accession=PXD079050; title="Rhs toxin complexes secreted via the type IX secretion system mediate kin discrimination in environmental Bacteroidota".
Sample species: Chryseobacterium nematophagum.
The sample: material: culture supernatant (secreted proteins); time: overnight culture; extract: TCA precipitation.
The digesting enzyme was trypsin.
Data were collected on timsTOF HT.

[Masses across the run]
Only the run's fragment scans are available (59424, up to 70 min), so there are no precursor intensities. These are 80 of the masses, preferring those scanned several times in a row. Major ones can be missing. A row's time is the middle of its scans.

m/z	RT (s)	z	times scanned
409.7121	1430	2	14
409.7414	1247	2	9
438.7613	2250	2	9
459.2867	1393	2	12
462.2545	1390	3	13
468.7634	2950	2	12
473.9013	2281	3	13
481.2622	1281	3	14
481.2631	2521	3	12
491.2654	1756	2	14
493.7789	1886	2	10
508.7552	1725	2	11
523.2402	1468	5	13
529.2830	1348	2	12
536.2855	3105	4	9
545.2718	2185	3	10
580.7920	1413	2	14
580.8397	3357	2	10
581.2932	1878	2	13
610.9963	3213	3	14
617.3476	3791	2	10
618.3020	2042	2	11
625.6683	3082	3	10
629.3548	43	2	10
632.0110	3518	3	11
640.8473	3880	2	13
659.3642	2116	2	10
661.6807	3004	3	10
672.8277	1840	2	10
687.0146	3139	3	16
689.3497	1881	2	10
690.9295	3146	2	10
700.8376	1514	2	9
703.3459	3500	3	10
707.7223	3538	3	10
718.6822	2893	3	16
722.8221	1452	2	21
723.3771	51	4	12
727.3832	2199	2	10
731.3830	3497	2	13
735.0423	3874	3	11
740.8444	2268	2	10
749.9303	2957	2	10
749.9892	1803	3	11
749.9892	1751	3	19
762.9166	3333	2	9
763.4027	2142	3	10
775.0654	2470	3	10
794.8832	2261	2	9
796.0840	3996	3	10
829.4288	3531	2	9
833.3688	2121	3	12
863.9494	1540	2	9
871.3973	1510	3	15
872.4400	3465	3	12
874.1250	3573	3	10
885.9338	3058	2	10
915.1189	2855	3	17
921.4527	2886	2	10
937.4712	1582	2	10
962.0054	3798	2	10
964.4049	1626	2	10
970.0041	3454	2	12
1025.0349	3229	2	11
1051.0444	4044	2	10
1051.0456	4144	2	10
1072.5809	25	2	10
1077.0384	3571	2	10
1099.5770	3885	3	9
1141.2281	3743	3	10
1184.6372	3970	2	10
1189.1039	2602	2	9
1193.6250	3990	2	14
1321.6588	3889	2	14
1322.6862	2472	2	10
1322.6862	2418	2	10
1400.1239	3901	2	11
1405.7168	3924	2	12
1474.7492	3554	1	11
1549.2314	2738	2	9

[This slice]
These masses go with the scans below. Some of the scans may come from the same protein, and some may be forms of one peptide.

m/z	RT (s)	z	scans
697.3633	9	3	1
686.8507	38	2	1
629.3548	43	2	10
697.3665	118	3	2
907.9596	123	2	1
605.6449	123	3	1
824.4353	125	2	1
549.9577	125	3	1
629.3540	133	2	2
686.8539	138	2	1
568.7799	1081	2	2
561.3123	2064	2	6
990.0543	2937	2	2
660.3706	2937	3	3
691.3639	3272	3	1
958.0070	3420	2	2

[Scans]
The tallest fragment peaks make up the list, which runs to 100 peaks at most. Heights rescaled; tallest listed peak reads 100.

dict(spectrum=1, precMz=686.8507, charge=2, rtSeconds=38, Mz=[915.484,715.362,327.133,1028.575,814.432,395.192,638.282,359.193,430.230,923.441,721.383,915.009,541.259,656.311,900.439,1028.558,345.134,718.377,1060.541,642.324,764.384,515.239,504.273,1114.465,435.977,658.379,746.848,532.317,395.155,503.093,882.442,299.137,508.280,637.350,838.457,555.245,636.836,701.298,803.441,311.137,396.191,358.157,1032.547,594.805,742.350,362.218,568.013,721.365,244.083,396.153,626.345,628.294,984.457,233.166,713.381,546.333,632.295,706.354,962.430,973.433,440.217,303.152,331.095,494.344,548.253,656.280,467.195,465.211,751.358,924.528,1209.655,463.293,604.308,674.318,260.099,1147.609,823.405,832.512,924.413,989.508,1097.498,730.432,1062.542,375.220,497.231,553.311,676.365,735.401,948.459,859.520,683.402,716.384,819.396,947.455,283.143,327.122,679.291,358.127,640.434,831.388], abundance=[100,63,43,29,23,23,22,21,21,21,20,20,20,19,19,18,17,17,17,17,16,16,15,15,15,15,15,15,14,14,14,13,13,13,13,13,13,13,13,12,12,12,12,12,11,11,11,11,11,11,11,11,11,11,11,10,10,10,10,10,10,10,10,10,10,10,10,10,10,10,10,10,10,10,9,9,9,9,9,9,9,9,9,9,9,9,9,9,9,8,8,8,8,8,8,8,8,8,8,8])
What each peak is: {"y5": 715.362, "y6 +V": 814.432, "y7 +T": 915.484, "y8 +I": 1028.558, "b4": 345.134, "b9": 984.457, "y11-H2O 2+": 642.324, "b4-H2O": 327.133, "b5-H2O": 440.217, "b6-H2O": 541.259, "int. VYYE": 555.245}
Leading candidate: AGDTITVYYEIK
Confidence: 0.90
Source protein: Large ribosomal subunit protein bL19 (rplS, A0A3M7L7K1)

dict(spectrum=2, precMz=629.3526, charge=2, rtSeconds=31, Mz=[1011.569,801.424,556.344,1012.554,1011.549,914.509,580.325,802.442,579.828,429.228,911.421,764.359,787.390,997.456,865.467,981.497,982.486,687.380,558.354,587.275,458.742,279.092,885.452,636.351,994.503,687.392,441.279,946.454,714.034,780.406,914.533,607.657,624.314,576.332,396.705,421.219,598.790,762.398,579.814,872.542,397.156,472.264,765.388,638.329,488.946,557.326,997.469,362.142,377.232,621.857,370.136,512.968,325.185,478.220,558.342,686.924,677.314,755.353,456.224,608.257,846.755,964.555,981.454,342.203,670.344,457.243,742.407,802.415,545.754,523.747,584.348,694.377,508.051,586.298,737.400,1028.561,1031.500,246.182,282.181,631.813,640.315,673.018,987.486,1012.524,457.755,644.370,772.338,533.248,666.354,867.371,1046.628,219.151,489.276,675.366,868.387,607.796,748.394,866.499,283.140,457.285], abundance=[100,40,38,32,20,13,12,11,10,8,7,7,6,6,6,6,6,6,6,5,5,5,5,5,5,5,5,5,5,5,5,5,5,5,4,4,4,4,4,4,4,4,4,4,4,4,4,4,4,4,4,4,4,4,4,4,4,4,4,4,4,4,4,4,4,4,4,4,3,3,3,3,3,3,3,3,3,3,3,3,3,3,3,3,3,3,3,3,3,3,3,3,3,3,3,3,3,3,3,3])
What each peak is: {"y5": 556.344, "y6 +M": 687.380, "y7 +N": 801.424, "y8 +I": 914.509, "y8 2+": 457.755, "y9 +P": 1011.569, "y10 2+ +F": 579.814, "b4": 457.285, "y4-H2O": 441.279, "y6-NH3": 670.344, "a2": 219.151, "int. PAL": 282.181, "int. PIN": 325.185, "int. PINM": 456.224, "int. PINMPA": 624.314}
Leading candidate: VFPINMPALQK
Confidence: 0.99
Source protein: Large ribosomal subunit protein bL19 (rplS, A0A3M7L7K1)

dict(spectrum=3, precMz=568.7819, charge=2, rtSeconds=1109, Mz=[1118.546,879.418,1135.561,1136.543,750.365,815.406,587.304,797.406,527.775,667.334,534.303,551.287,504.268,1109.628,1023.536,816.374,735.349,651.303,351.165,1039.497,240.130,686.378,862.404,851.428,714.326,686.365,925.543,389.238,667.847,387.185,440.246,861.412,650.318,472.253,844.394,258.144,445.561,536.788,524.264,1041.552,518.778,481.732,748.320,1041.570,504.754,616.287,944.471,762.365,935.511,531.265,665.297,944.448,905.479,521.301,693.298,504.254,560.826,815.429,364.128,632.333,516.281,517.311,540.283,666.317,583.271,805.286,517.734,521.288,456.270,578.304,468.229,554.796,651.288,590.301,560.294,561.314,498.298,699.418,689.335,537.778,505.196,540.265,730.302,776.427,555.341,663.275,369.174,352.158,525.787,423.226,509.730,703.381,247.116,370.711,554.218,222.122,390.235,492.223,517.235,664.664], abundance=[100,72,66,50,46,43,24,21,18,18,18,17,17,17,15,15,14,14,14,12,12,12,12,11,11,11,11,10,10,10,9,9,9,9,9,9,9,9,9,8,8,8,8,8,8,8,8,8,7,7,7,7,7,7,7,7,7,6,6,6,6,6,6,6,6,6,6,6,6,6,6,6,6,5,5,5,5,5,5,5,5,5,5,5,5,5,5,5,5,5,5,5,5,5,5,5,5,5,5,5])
What each peak is: {"y3 +LEK": 389.238, "y4 +D": 504.268, "y5 +M[+15.9949]": 651.303, "y6 +V": 750.365, "y7 +E": 879.418, "y8 2+ +K": 504.254, "b2 +EK": 258.144, "b3 +E": 387.185, "b6 +VM[+15.9949]D": 748.320, "b7 +L": 861.412, "y5-CH4SO": 587.304, "y7-NH3": 862.404, "b2-H2O": 240.130, "b3-H2O": 369.174, "b6-H2O": 730.302, "b7-CH4SO": 797.406, "precursor": 1136.543, "int. M[+15.9949]DLE": 505.196, "y8 2+ M+1": 504.754}
Leading candidate: EKEVM[+15.9949]DLEK
Confidence: 0.99
Source protein: OmpH family outer membrane protein (D1631_04800, A0A3M7TJK4)

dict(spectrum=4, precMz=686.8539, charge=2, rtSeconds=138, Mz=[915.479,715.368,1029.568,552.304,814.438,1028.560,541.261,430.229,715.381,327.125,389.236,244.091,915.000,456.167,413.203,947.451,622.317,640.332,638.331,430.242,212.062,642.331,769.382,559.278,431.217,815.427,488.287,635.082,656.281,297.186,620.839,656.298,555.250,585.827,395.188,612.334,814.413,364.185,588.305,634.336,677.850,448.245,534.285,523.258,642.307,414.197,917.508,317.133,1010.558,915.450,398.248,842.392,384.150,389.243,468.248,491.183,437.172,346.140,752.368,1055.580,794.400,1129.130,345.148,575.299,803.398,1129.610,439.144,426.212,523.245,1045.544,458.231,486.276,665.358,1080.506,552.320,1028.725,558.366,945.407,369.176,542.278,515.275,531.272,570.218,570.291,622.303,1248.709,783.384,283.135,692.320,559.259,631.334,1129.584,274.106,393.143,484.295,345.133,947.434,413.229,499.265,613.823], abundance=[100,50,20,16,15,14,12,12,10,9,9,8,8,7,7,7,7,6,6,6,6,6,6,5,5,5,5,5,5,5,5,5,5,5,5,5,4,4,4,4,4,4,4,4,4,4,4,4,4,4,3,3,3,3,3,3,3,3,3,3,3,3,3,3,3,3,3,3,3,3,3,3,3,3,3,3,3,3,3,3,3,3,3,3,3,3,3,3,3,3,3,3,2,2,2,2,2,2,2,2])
Same precursor as scan 1, but 2 min later. The peaks in common include that scan's y5, y6, y7 and y8.
What each peak is: {"y3 +EIK": 389.236, "y4 +Y": 552.304, "y5 +Y": 715.368, "y6 +V": 814.438, "y7 +T": 915.479, "y8 +I": 1028.560, "y9 +T": 1129.610, "b3 +AGD": 244.091, "b5 +TI": 458.231, "b6 +T": 559.278, "y4-H2O": 534.285, "y8-H2O": 1010.558, "y10-H2O 2+": 613.823, "y11-H2O 2+": 642.331, "b4-H2O": 327.125, "b6-H2O": 541.261, "b7-H2O": 640.332, "b8-H2O": 803.398, "a5": 430.229, "precursor-H2O 2+": 677.850, "int. GDT": 274.106, "int. TVY": 364.185, "int. DTIT": 431.217}
Leading candidate: AGDTITVYYEIK
Confidence: 0.99
Source protein: Large ribosomal subunit protein bL19 (rplS, A0A3M7L7K1)

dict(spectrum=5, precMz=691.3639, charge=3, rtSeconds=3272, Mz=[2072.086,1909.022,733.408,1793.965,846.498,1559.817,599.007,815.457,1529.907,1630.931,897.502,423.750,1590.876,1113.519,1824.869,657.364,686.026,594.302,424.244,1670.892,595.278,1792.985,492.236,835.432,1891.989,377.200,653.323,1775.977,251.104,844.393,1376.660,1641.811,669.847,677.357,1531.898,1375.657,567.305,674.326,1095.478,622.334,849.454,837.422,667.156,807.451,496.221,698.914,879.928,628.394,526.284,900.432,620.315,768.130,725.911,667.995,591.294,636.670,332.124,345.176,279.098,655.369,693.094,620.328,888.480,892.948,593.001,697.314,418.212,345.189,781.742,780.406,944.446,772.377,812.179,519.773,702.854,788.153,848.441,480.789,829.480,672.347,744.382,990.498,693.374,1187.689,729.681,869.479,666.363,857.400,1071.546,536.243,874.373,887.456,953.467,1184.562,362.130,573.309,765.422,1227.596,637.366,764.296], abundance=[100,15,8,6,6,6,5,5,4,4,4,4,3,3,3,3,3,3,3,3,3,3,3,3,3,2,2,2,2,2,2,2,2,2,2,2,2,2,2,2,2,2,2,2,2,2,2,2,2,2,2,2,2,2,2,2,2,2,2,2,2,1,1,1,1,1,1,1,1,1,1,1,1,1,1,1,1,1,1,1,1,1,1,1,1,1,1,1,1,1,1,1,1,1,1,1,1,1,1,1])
What each peak is: {"y3 +TEK": 377.200, "y4 +D": 492.236, "y5 +K": 620.328, "y6 +L": 733.408, "y7 +L": 846.498, "y7 2+": 423.750, "y10 +LDI": 1187.689, "y13 +DKV": 1529.907, "y14 +T": 1630.931, "y15 +Y": 1793.965, "y15 2+": 897.502, "y16 +D": 1909.022, "b2 +YD": 279.098, "b9": 1113.519, "b14 2+": 848.441, "y7-NH3": 829.480, "y12-H2O 2+": 698.914, "y14-NH3 2+": 807.451, "y15-H2O": 1775.977, "y15-H2O 2+": 888.480, "y16-NH3": 1891.989, "a2": 251.104, "precursor": 2072.086, "int. TDK": 345.176}
Leading candidate: YDYTDKVLDILLKDTEK
Confidence: 0.99
Source protein: OmpH family outer membrane protein (D1631_04800, A0A3M7TJK4)

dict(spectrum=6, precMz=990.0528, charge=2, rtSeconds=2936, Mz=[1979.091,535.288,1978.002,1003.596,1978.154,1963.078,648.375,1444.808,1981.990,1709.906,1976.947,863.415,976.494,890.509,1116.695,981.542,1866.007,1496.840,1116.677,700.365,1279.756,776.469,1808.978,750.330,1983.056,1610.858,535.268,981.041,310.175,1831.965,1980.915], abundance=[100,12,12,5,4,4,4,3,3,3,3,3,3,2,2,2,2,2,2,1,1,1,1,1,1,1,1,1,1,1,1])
What each peak is: {"y2 +YK": 310.175, "y4 +PQ": 535.288, "y5 +L": 648.375, "y6 +K": 776.469, "y7 +N": 890.509, "y8 +L": 1003.596, "y9 +I": 1116.677, "y10 +Y": 1279.756, "y13 +DTD": 1610.858, "y14 +V": 1709.906, "y15 +V": 1808.978, "y16 +G": 1866.007, "b8": 863.415, "b9 +I": 976.494, "b13": 1444.808, "precursor-H2O 2+": 981.041, "precursor-NH3 2+": 981.542, "precursor": 1979.091}
Leading candidate: IGVVDTDYILNKLPQYK
Confidence: 0.99
Source protein: OmpH family outer membrane protein (D1631_04800, A0A3M7TJK4)

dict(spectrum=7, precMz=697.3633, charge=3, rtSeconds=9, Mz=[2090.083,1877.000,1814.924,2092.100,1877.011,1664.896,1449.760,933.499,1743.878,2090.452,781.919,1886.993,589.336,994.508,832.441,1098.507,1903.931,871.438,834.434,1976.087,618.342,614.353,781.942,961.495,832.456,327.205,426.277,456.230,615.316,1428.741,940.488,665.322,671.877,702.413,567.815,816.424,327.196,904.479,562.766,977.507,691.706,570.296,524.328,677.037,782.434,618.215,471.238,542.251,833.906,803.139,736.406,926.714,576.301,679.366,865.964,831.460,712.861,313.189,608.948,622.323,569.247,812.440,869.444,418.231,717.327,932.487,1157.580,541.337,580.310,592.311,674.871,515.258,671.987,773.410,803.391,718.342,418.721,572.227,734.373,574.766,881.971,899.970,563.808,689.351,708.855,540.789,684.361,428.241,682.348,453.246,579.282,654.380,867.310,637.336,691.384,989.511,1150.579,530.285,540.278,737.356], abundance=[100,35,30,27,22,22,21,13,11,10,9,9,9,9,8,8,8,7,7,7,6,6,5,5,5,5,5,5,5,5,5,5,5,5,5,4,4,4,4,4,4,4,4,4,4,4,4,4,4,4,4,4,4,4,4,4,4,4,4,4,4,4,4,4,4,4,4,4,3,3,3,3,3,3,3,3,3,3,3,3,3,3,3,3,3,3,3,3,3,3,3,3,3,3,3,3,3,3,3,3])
What each peak is: {"y5": 589.336, "y6 +I": 702.413, "y7 +E": 831.460, "y8 +Y": 994.508, "y9 +Y": 1157.580, "y11 2+ +TV": 679.366, "y15": 1743.878, "y16 +A": 1814.924, "b8": 834.434, "b9 +V": 933.499, "y8-NH3": 977.507, "y9-H2O 2+": 570.296, "b8-H2O": 816.424, "b10-NH3 2+": 540.278, "b15-NH3 2+": 871.438, "precursor": 2090.083}
Leading candidate: FKAGDTITVYYEIKEGQK
Confidence: 0.99
Source protein: Large ribosomal subunit protein bL19 (rplS, A0A3M7L7K1)

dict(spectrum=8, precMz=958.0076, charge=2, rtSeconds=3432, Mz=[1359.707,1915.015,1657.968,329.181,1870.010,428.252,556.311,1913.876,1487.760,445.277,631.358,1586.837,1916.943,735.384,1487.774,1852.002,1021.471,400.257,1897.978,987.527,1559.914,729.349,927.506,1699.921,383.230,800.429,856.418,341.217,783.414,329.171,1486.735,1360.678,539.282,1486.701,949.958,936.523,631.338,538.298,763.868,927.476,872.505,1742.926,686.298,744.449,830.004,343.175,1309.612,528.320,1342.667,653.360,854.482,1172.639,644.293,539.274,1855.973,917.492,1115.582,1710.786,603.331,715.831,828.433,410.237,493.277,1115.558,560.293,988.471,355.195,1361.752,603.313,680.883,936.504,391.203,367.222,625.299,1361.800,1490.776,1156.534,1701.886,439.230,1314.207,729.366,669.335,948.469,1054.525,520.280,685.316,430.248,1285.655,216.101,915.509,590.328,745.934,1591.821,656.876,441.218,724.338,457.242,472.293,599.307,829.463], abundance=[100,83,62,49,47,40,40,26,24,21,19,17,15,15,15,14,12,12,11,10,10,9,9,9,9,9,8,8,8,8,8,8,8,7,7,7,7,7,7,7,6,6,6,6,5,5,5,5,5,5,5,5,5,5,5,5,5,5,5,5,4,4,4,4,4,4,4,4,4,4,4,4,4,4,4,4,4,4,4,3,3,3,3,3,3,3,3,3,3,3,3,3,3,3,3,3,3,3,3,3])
What each peak is: {"y4": 445.277, "y5 +W": 631.358, "y6 +I": 744.449, "y7 +Q": 872.505, "y8 +D": 987.527, "y9 +Q": 1115.582, "y11 +PF": 1359.707, "y12 +Q": 1487.760, "y13 +V": 1586.837, "y14 +L": 1699.921, "b2 +TN": 216.101, "b3 +L": 329.181, "b4 +V": 428.252, "b5 +Q": 556.311, "b6 +P": 653.360, "b7 +F": 800.429, "y11-NH3": 1342.667, "y12-H2O 2+": 735.384, "b4-H2O": 410.237, "b5-H2O": 538.298, "b5-NH3": 539.282, "b7-NH3": 783.414, "a4": 400.257, "precursor": 1915.015, "int. LVQ": 341.217}
Leading candidate: TNLVQPFQDQIWNAIK
Confidence: 0.99
Source protein: OmpH family outer membrane protein (D1631_04800, A0A3M7TJK4)

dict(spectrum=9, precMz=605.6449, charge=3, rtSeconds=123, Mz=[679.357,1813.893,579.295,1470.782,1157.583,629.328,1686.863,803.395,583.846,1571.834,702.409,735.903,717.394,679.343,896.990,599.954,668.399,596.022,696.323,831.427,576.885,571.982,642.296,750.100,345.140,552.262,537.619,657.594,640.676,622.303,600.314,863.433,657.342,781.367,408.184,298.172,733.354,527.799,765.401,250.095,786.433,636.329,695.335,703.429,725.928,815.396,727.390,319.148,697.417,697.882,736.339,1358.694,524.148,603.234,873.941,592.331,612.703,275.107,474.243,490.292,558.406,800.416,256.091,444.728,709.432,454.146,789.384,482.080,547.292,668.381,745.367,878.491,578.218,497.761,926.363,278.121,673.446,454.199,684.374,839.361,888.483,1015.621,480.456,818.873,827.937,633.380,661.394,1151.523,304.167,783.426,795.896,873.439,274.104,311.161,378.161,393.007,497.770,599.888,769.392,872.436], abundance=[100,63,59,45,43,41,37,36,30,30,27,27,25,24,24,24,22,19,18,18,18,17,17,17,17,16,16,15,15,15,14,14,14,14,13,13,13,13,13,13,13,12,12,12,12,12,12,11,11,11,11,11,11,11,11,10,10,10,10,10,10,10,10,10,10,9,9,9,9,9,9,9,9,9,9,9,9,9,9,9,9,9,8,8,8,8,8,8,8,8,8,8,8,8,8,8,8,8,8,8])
Against scan 7, this peptide measures about 275.16 Da lighter. The peaks in common include that scan's y6, y9 and y11 2+.
What each peak is: {"y6": 702.409, "y8 2+ +YE": 497.761, "y9 +Y": 1157.583, "y9 2+": 579.295, "y11 2+ +TV": 679.357, "y12 +I": 1470.782, "y12 2+": 735.903, "y13 +T": 1571.834, "y13 2+": 786.433, "y14 +D": 1686.863, "y15 2+ +G": 872.436, "b4": 345.140, "y12-NH3 2+": 727.390, "y15-H2O 2+": 863.433, "b8-H2O": 803.395, "b13-H2O 2+": 733.354, "int. GDT-H2O": 256.091, "int. GDT": 274.104}
Leading candidate: AGDTITVYYEIKEGQK
Confidence: 0.99
Source protein: Large ribosomal subunit protein bL19 (rplS, A0A3M7L7K1)

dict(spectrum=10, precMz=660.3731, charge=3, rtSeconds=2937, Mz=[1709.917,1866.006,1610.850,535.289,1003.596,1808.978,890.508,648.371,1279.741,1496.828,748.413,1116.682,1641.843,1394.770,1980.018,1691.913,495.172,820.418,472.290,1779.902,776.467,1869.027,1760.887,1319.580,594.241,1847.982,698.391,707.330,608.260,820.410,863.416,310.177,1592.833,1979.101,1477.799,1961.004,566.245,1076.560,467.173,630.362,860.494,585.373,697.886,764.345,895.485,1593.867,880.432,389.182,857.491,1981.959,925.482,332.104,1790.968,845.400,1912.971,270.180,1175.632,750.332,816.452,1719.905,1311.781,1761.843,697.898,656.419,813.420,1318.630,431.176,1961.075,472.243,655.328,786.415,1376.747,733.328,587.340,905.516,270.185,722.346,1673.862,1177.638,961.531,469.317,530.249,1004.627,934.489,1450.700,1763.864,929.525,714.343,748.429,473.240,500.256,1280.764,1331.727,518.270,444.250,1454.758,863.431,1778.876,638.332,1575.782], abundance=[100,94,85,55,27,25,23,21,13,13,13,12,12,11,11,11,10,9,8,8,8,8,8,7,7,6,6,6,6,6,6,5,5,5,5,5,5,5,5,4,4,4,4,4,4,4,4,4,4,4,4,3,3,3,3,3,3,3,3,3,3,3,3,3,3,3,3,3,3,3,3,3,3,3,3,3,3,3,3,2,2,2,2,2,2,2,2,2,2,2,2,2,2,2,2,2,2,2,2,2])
The same neutral mass as scan 6, in a different charge state and at about the same time. Recurring here: that scan's y7, y8, y9, y10, y13, y14, y15 and y16.
What each peak is: {"y2 +YK": 310.177, "y4 +PQ": 535.289, "y5 +L": 648.371, "y6 +K": 776.467, "y7 +N": 890.508, "y8 +L": 1003.596, "y9 +I": 1116.682, "y10 +Y": 1279.741, "y11 +D": 1394.770, "y11 2+": 697.886, "y12 2+ +T": 748.413, "y13 +D": 1610.850, "y14 +V": 1709.917, "y15 +V": 1808.978, "y16 +G": 1866.006, "b3 +IGV": 270.180, "b8": 863.416, "b12": 1331.727, "y11-H2O": 1376.747, "y12-H2O": 1477.799, "y13-H2O": 1592.833, "y14-H2O": 1691.913, "y15-H2O": 1790.968, "y16-H2O": 1847.982, "b8-H2O": 845.400, "int. PQY": 389.182, "int. VDTD": 431.176, "int. ILNK": 469.317, "int. DTDY": 495.172, "y11 2+ M+1": 698.391}
Leading candidate: IGVVDTDYILNKLPQYK
Confidence: 0.99
Source protein: OmpH family outer membrane protein (D1631_04800, A0A3M7TJK4)

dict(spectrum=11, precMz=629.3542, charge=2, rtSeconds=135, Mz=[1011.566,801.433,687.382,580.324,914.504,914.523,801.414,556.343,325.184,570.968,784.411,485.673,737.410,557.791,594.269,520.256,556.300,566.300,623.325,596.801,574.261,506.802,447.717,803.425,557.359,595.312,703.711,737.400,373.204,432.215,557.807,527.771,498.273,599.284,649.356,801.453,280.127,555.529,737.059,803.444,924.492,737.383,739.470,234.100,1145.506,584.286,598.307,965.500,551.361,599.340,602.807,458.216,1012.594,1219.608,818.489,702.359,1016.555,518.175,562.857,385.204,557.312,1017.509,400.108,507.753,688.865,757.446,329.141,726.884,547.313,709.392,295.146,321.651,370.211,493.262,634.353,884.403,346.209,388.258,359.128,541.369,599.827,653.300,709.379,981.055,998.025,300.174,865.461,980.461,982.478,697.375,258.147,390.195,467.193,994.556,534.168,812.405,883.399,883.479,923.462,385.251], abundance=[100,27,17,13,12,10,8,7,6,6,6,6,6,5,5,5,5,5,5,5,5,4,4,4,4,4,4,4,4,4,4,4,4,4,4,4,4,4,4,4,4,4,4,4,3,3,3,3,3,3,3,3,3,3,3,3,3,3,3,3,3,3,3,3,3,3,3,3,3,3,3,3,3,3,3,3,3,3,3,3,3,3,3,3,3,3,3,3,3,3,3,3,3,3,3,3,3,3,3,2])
Same precursor as scan 2, but 2 min later. Recurring here: scan 2's y5, y6, y7, y8 and y9.
What each peak is: {"y3 +LQK": 388.258, "y5 +PA": 556.343, "y6 +M": 687.382, "y7 +N": 801.433, "y8 +I": 914.504, "y9 +P": 1011.566, "b6": 702.359, "y2-NH3": 258.147, "y7-NH3": 784.411, "y9-NH3": 994.556, "int. PIN": 325.184}
Leading candidate: VFPINMPALQK
Confidence: 0.99
Source protein: Large ribosomal subunit protein bL19 (rplS, A0A3M7L7K1)

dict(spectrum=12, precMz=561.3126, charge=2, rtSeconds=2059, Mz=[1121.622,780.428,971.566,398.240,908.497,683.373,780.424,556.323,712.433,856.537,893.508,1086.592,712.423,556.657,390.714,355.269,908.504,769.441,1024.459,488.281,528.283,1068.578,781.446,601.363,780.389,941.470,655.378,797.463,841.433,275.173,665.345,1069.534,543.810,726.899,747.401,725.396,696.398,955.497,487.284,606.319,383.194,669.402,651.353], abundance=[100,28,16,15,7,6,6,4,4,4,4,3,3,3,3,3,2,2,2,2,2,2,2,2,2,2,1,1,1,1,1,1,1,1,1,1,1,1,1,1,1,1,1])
What each peak is: nothing assigned
Leading candidate: unknown
Several fragments fit a peptide of similar m/z: KLIIEDDRVLGGVGAK (3+, m/z 561.66): y3 275.173, b3 355.269, y6 488.281, y7 601.363, b6 712.423, y9 856.537, y10 971.566, y11 1086.592

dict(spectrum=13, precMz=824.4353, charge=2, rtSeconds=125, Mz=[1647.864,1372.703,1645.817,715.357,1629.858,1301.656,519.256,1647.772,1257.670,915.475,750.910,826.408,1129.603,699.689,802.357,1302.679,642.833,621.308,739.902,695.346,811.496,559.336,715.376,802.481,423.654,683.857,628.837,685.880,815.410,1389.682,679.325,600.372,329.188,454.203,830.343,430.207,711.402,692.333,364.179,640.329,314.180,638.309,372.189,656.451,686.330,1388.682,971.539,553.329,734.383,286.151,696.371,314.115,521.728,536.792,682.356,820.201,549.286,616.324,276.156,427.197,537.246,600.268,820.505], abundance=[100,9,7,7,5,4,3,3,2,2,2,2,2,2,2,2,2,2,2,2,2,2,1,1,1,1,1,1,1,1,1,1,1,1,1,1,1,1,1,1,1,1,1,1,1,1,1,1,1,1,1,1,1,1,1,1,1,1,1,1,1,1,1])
Compared with scan 4, the neutral mass is about 275.16 Da heavier. Shared peaks include that scan's y5, y7 and y9. Shifted by that mass: that scan's b3 to 519.256 (b5 here).
What each peak is: {"y5": 715.357, "y7 +TV": 915.475, "y9 +TI": 1129.603, "y11 +GD": 1301.656, "y12 +A": 1372.703, "y13 2+ +K": 750.910, "b5": 519.256, "b12": 1388.682, "y11-NH3 2+": 642.833, "b7-H2O": 715.376, "b11-H2O 2+": 621.308, "b12-NH3 2+": 686.330, "precursor": 1647.864, "b12 M+1": 1389.682}
Leading candidate: FKAGDTITVYYEIK
Confidence: 0.99
Source protein: Large ribosomal subunit protein bL19 (rplS, A0A3M7L7K1)

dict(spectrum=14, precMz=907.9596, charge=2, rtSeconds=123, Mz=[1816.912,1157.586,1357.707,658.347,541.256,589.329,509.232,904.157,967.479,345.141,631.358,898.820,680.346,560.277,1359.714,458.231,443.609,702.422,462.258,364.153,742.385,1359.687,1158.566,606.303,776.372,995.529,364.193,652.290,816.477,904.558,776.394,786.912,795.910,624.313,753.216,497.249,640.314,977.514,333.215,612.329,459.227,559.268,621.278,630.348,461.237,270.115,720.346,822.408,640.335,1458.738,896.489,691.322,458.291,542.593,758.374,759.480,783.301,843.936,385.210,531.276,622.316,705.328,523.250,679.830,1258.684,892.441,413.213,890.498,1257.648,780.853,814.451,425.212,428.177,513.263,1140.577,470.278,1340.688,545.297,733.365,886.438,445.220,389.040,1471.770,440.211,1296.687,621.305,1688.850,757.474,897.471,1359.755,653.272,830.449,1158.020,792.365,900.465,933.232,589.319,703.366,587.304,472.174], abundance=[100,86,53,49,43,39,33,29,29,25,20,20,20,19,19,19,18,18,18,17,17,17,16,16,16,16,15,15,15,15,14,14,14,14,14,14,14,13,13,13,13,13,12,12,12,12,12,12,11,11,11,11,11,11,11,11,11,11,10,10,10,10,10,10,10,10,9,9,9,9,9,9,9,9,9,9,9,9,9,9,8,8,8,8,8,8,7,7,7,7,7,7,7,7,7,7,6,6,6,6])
Same neutral mass as scan 9, in a different charge state and at about the same time. Shared peaks include that scan's b4, y6 and y9.
What each peak is: {"y4": 461.237, "y5 +K": 589.329, "y6 +I": 702.422, "y9 +YYE": 1157.586, "y11 +TV": 1357.707, "y14 2+ +DTI": 843.936, "b4": 345.141, "b5 +I": 458.231, "b6 +T": 559.268, "b7 +V": 658.347, "y9-NH3": 1140.577, "y11-NH3": 1340.688, "b5-H2O": 440.211, "b6-H2O": 541.256, "b7-H2O": 640.335, "b13-H2O 2+": 733.365, "a6": 531.276, "a7": 630.348}
Leading candidate: AGDTITVYYEIKEGQK
Confidence: 0.99
Source protein: Large ribosomal subunit protein bL19 (rplS, A0A3M7L7K1)

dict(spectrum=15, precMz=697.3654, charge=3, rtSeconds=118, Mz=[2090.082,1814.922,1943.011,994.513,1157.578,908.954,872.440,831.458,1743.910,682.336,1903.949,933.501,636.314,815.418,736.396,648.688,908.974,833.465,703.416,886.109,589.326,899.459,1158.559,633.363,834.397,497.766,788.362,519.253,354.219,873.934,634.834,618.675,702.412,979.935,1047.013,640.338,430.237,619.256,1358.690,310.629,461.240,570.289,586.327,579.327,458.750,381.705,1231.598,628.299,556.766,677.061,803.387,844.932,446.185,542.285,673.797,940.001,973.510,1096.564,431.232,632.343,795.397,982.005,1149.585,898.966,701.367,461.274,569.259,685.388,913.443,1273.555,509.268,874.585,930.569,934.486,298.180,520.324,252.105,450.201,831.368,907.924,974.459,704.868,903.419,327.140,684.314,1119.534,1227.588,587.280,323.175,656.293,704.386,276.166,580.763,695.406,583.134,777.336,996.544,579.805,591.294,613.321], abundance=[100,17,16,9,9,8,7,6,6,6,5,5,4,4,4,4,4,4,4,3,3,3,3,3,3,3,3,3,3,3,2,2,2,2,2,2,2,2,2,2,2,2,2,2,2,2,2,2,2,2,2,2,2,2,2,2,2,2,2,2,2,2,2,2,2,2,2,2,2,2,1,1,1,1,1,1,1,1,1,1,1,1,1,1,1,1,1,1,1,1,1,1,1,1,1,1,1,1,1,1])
Same precursor as scan 7, but 2 min later. The peaks in common include scan 7's b9, y5, y6, y7, y8, y9, y15 and y16.
What each peak is: {"y4": 461.240, "y5 +K": 589.326, "y6 +I": 702.412, "y7 +E": 831.458, "y8 +Y": 994.513, "y8 2+": 497.766, "y9 +Y": 1157.578, "y15": 1743.910, "y15 2+": 872.440, "y16 +A": 1814.922, "y17 +K": 1943.011, "b2 +FK": 276.166, "b5 +AGD": 519.253, "b9": 933.501, "b10 +Y": 1096.564, "b14 2+": 815.418, "y6-NH3": 685.388, "y9-H2O 2+": 570.289, "y16-H2O 2+": 898.966, "b9-NH3 2+": 458.750, "b16-H2O 2+": 899.459, "precursor": 2090.082, "int. YYEI": 569.259}
Leading candidate: FKAGDTITVYYEIKEGQK
Confidence: 0.99
Source protein: Large ribosomal subunit protein bL19 (rplS, A0A3M7L7K1)

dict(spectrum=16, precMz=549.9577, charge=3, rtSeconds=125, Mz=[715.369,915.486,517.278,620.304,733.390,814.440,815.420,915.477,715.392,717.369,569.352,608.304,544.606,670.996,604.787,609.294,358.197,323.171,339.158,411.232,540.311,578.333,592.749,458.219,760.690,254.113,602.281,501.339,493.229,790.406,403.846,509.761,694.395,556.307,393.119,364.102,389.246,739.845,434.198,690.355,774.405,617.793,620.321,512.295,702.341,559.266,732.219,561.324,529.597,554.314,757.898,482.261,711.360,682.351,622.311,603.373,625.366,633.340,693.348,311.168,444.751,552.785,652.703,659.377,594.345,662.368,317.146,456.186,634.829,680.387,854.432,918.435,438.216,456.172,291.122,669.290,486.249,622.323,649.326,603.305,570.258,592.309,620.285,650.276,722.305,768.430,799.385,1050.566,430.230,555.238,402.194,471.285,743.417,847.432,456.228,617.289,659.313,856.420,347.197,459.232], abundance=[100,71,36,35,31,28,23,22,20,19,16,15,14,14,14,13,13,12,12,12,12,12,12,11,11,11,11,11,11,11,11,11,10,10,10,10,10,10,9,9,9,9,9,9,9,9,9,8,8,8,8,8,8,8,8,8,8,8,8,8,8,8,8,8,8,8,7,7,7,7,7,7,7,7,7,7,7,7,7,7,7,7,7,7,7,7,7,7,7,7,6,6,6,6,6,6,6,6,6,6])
Relative to scan 4, this peptide measures about 275.16 Da heavier. The peaks in common include scan 4's y3, y5, y6 and y7. Shifted by that mass: that scan's b5 to 733.390 (b7 here).
What each peak is: {"y3 +EIK": 389.246, "y5 +YY": 715.369, "y6 +V": 814.440, "y7 +T": 915.486, "b6": 620.304, "b7 +I": 733.390, "y9-H2O 2+": 556.307, "b7-H2O 2+": 358.197, "a6": 592.309}
Leading candidate: FKAGDTITVYYEIK
Confidence: 0.90
Source protein: Large ribosomal subunit protein bL19 (rplS, A0A3M7L7K1)

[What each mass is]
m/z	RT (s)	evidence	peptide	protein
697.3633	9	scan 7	FKAGDTITVYYEIKEGQK	rplS
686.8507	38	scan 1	AGDTITVYYEIK	rplS
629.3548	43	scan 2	VFPINMPALQK	rplS
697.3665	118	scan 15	FKAGDTITVYYEIKEGQK	rplS
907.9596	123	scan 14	AGDTITVYYEIKEGQK	rplS
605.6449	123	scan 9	AGDTITVYYEIKEGQK	rplS
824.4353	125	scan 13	FKAGDTITVYYEIK	rplS
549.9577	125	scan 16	FKAGDTITVYYEIK	rplS
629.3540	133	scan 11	VFPINMPALQK	rplS
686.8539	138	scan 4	AGDTITVYYEIK	rplS
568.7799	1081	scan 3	EKEVM[+15.9949]DLEK	OmpH family outer membrane protein (A0A3M7TJK4)
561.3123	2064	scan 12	unknown	-
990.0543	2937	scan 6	IGVVDTDYILNKLPQYK	OmpH family outer membrane protein (A0A3M7TJK4)
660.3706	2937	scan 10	IGVVDTDYILNKLPQYK	OmpH family outer membrane protein (A0A3M7TJK4)
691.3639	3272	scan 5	YDYTDKVLDILLKDTEK	OmpH family outer membrane protein (A0A3M7TJK4)
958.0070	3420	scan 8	TNLVQPFQDQIWNAIK	OmpH family outer membrane protein (A0A3M7TJK4)

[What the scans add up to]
- Scans 1, 2, 4, 7, 9, 11, 13, 14, 15 and 16: 5 peptides of Large ribosomal subunit protein bL19 (rplS, A0A3M7L7K1). These scans cover residues 20-37 and 73-83 of its 117 residues.
- Scans 3, 5, 6, 8 and 10: 4 peptides of OmpH family outer membrane protein (D1631_04800, A0A3M7TJK4). These scans cover residues 24-40, 87-95, 116-131 and 158-174 of its 184 residues.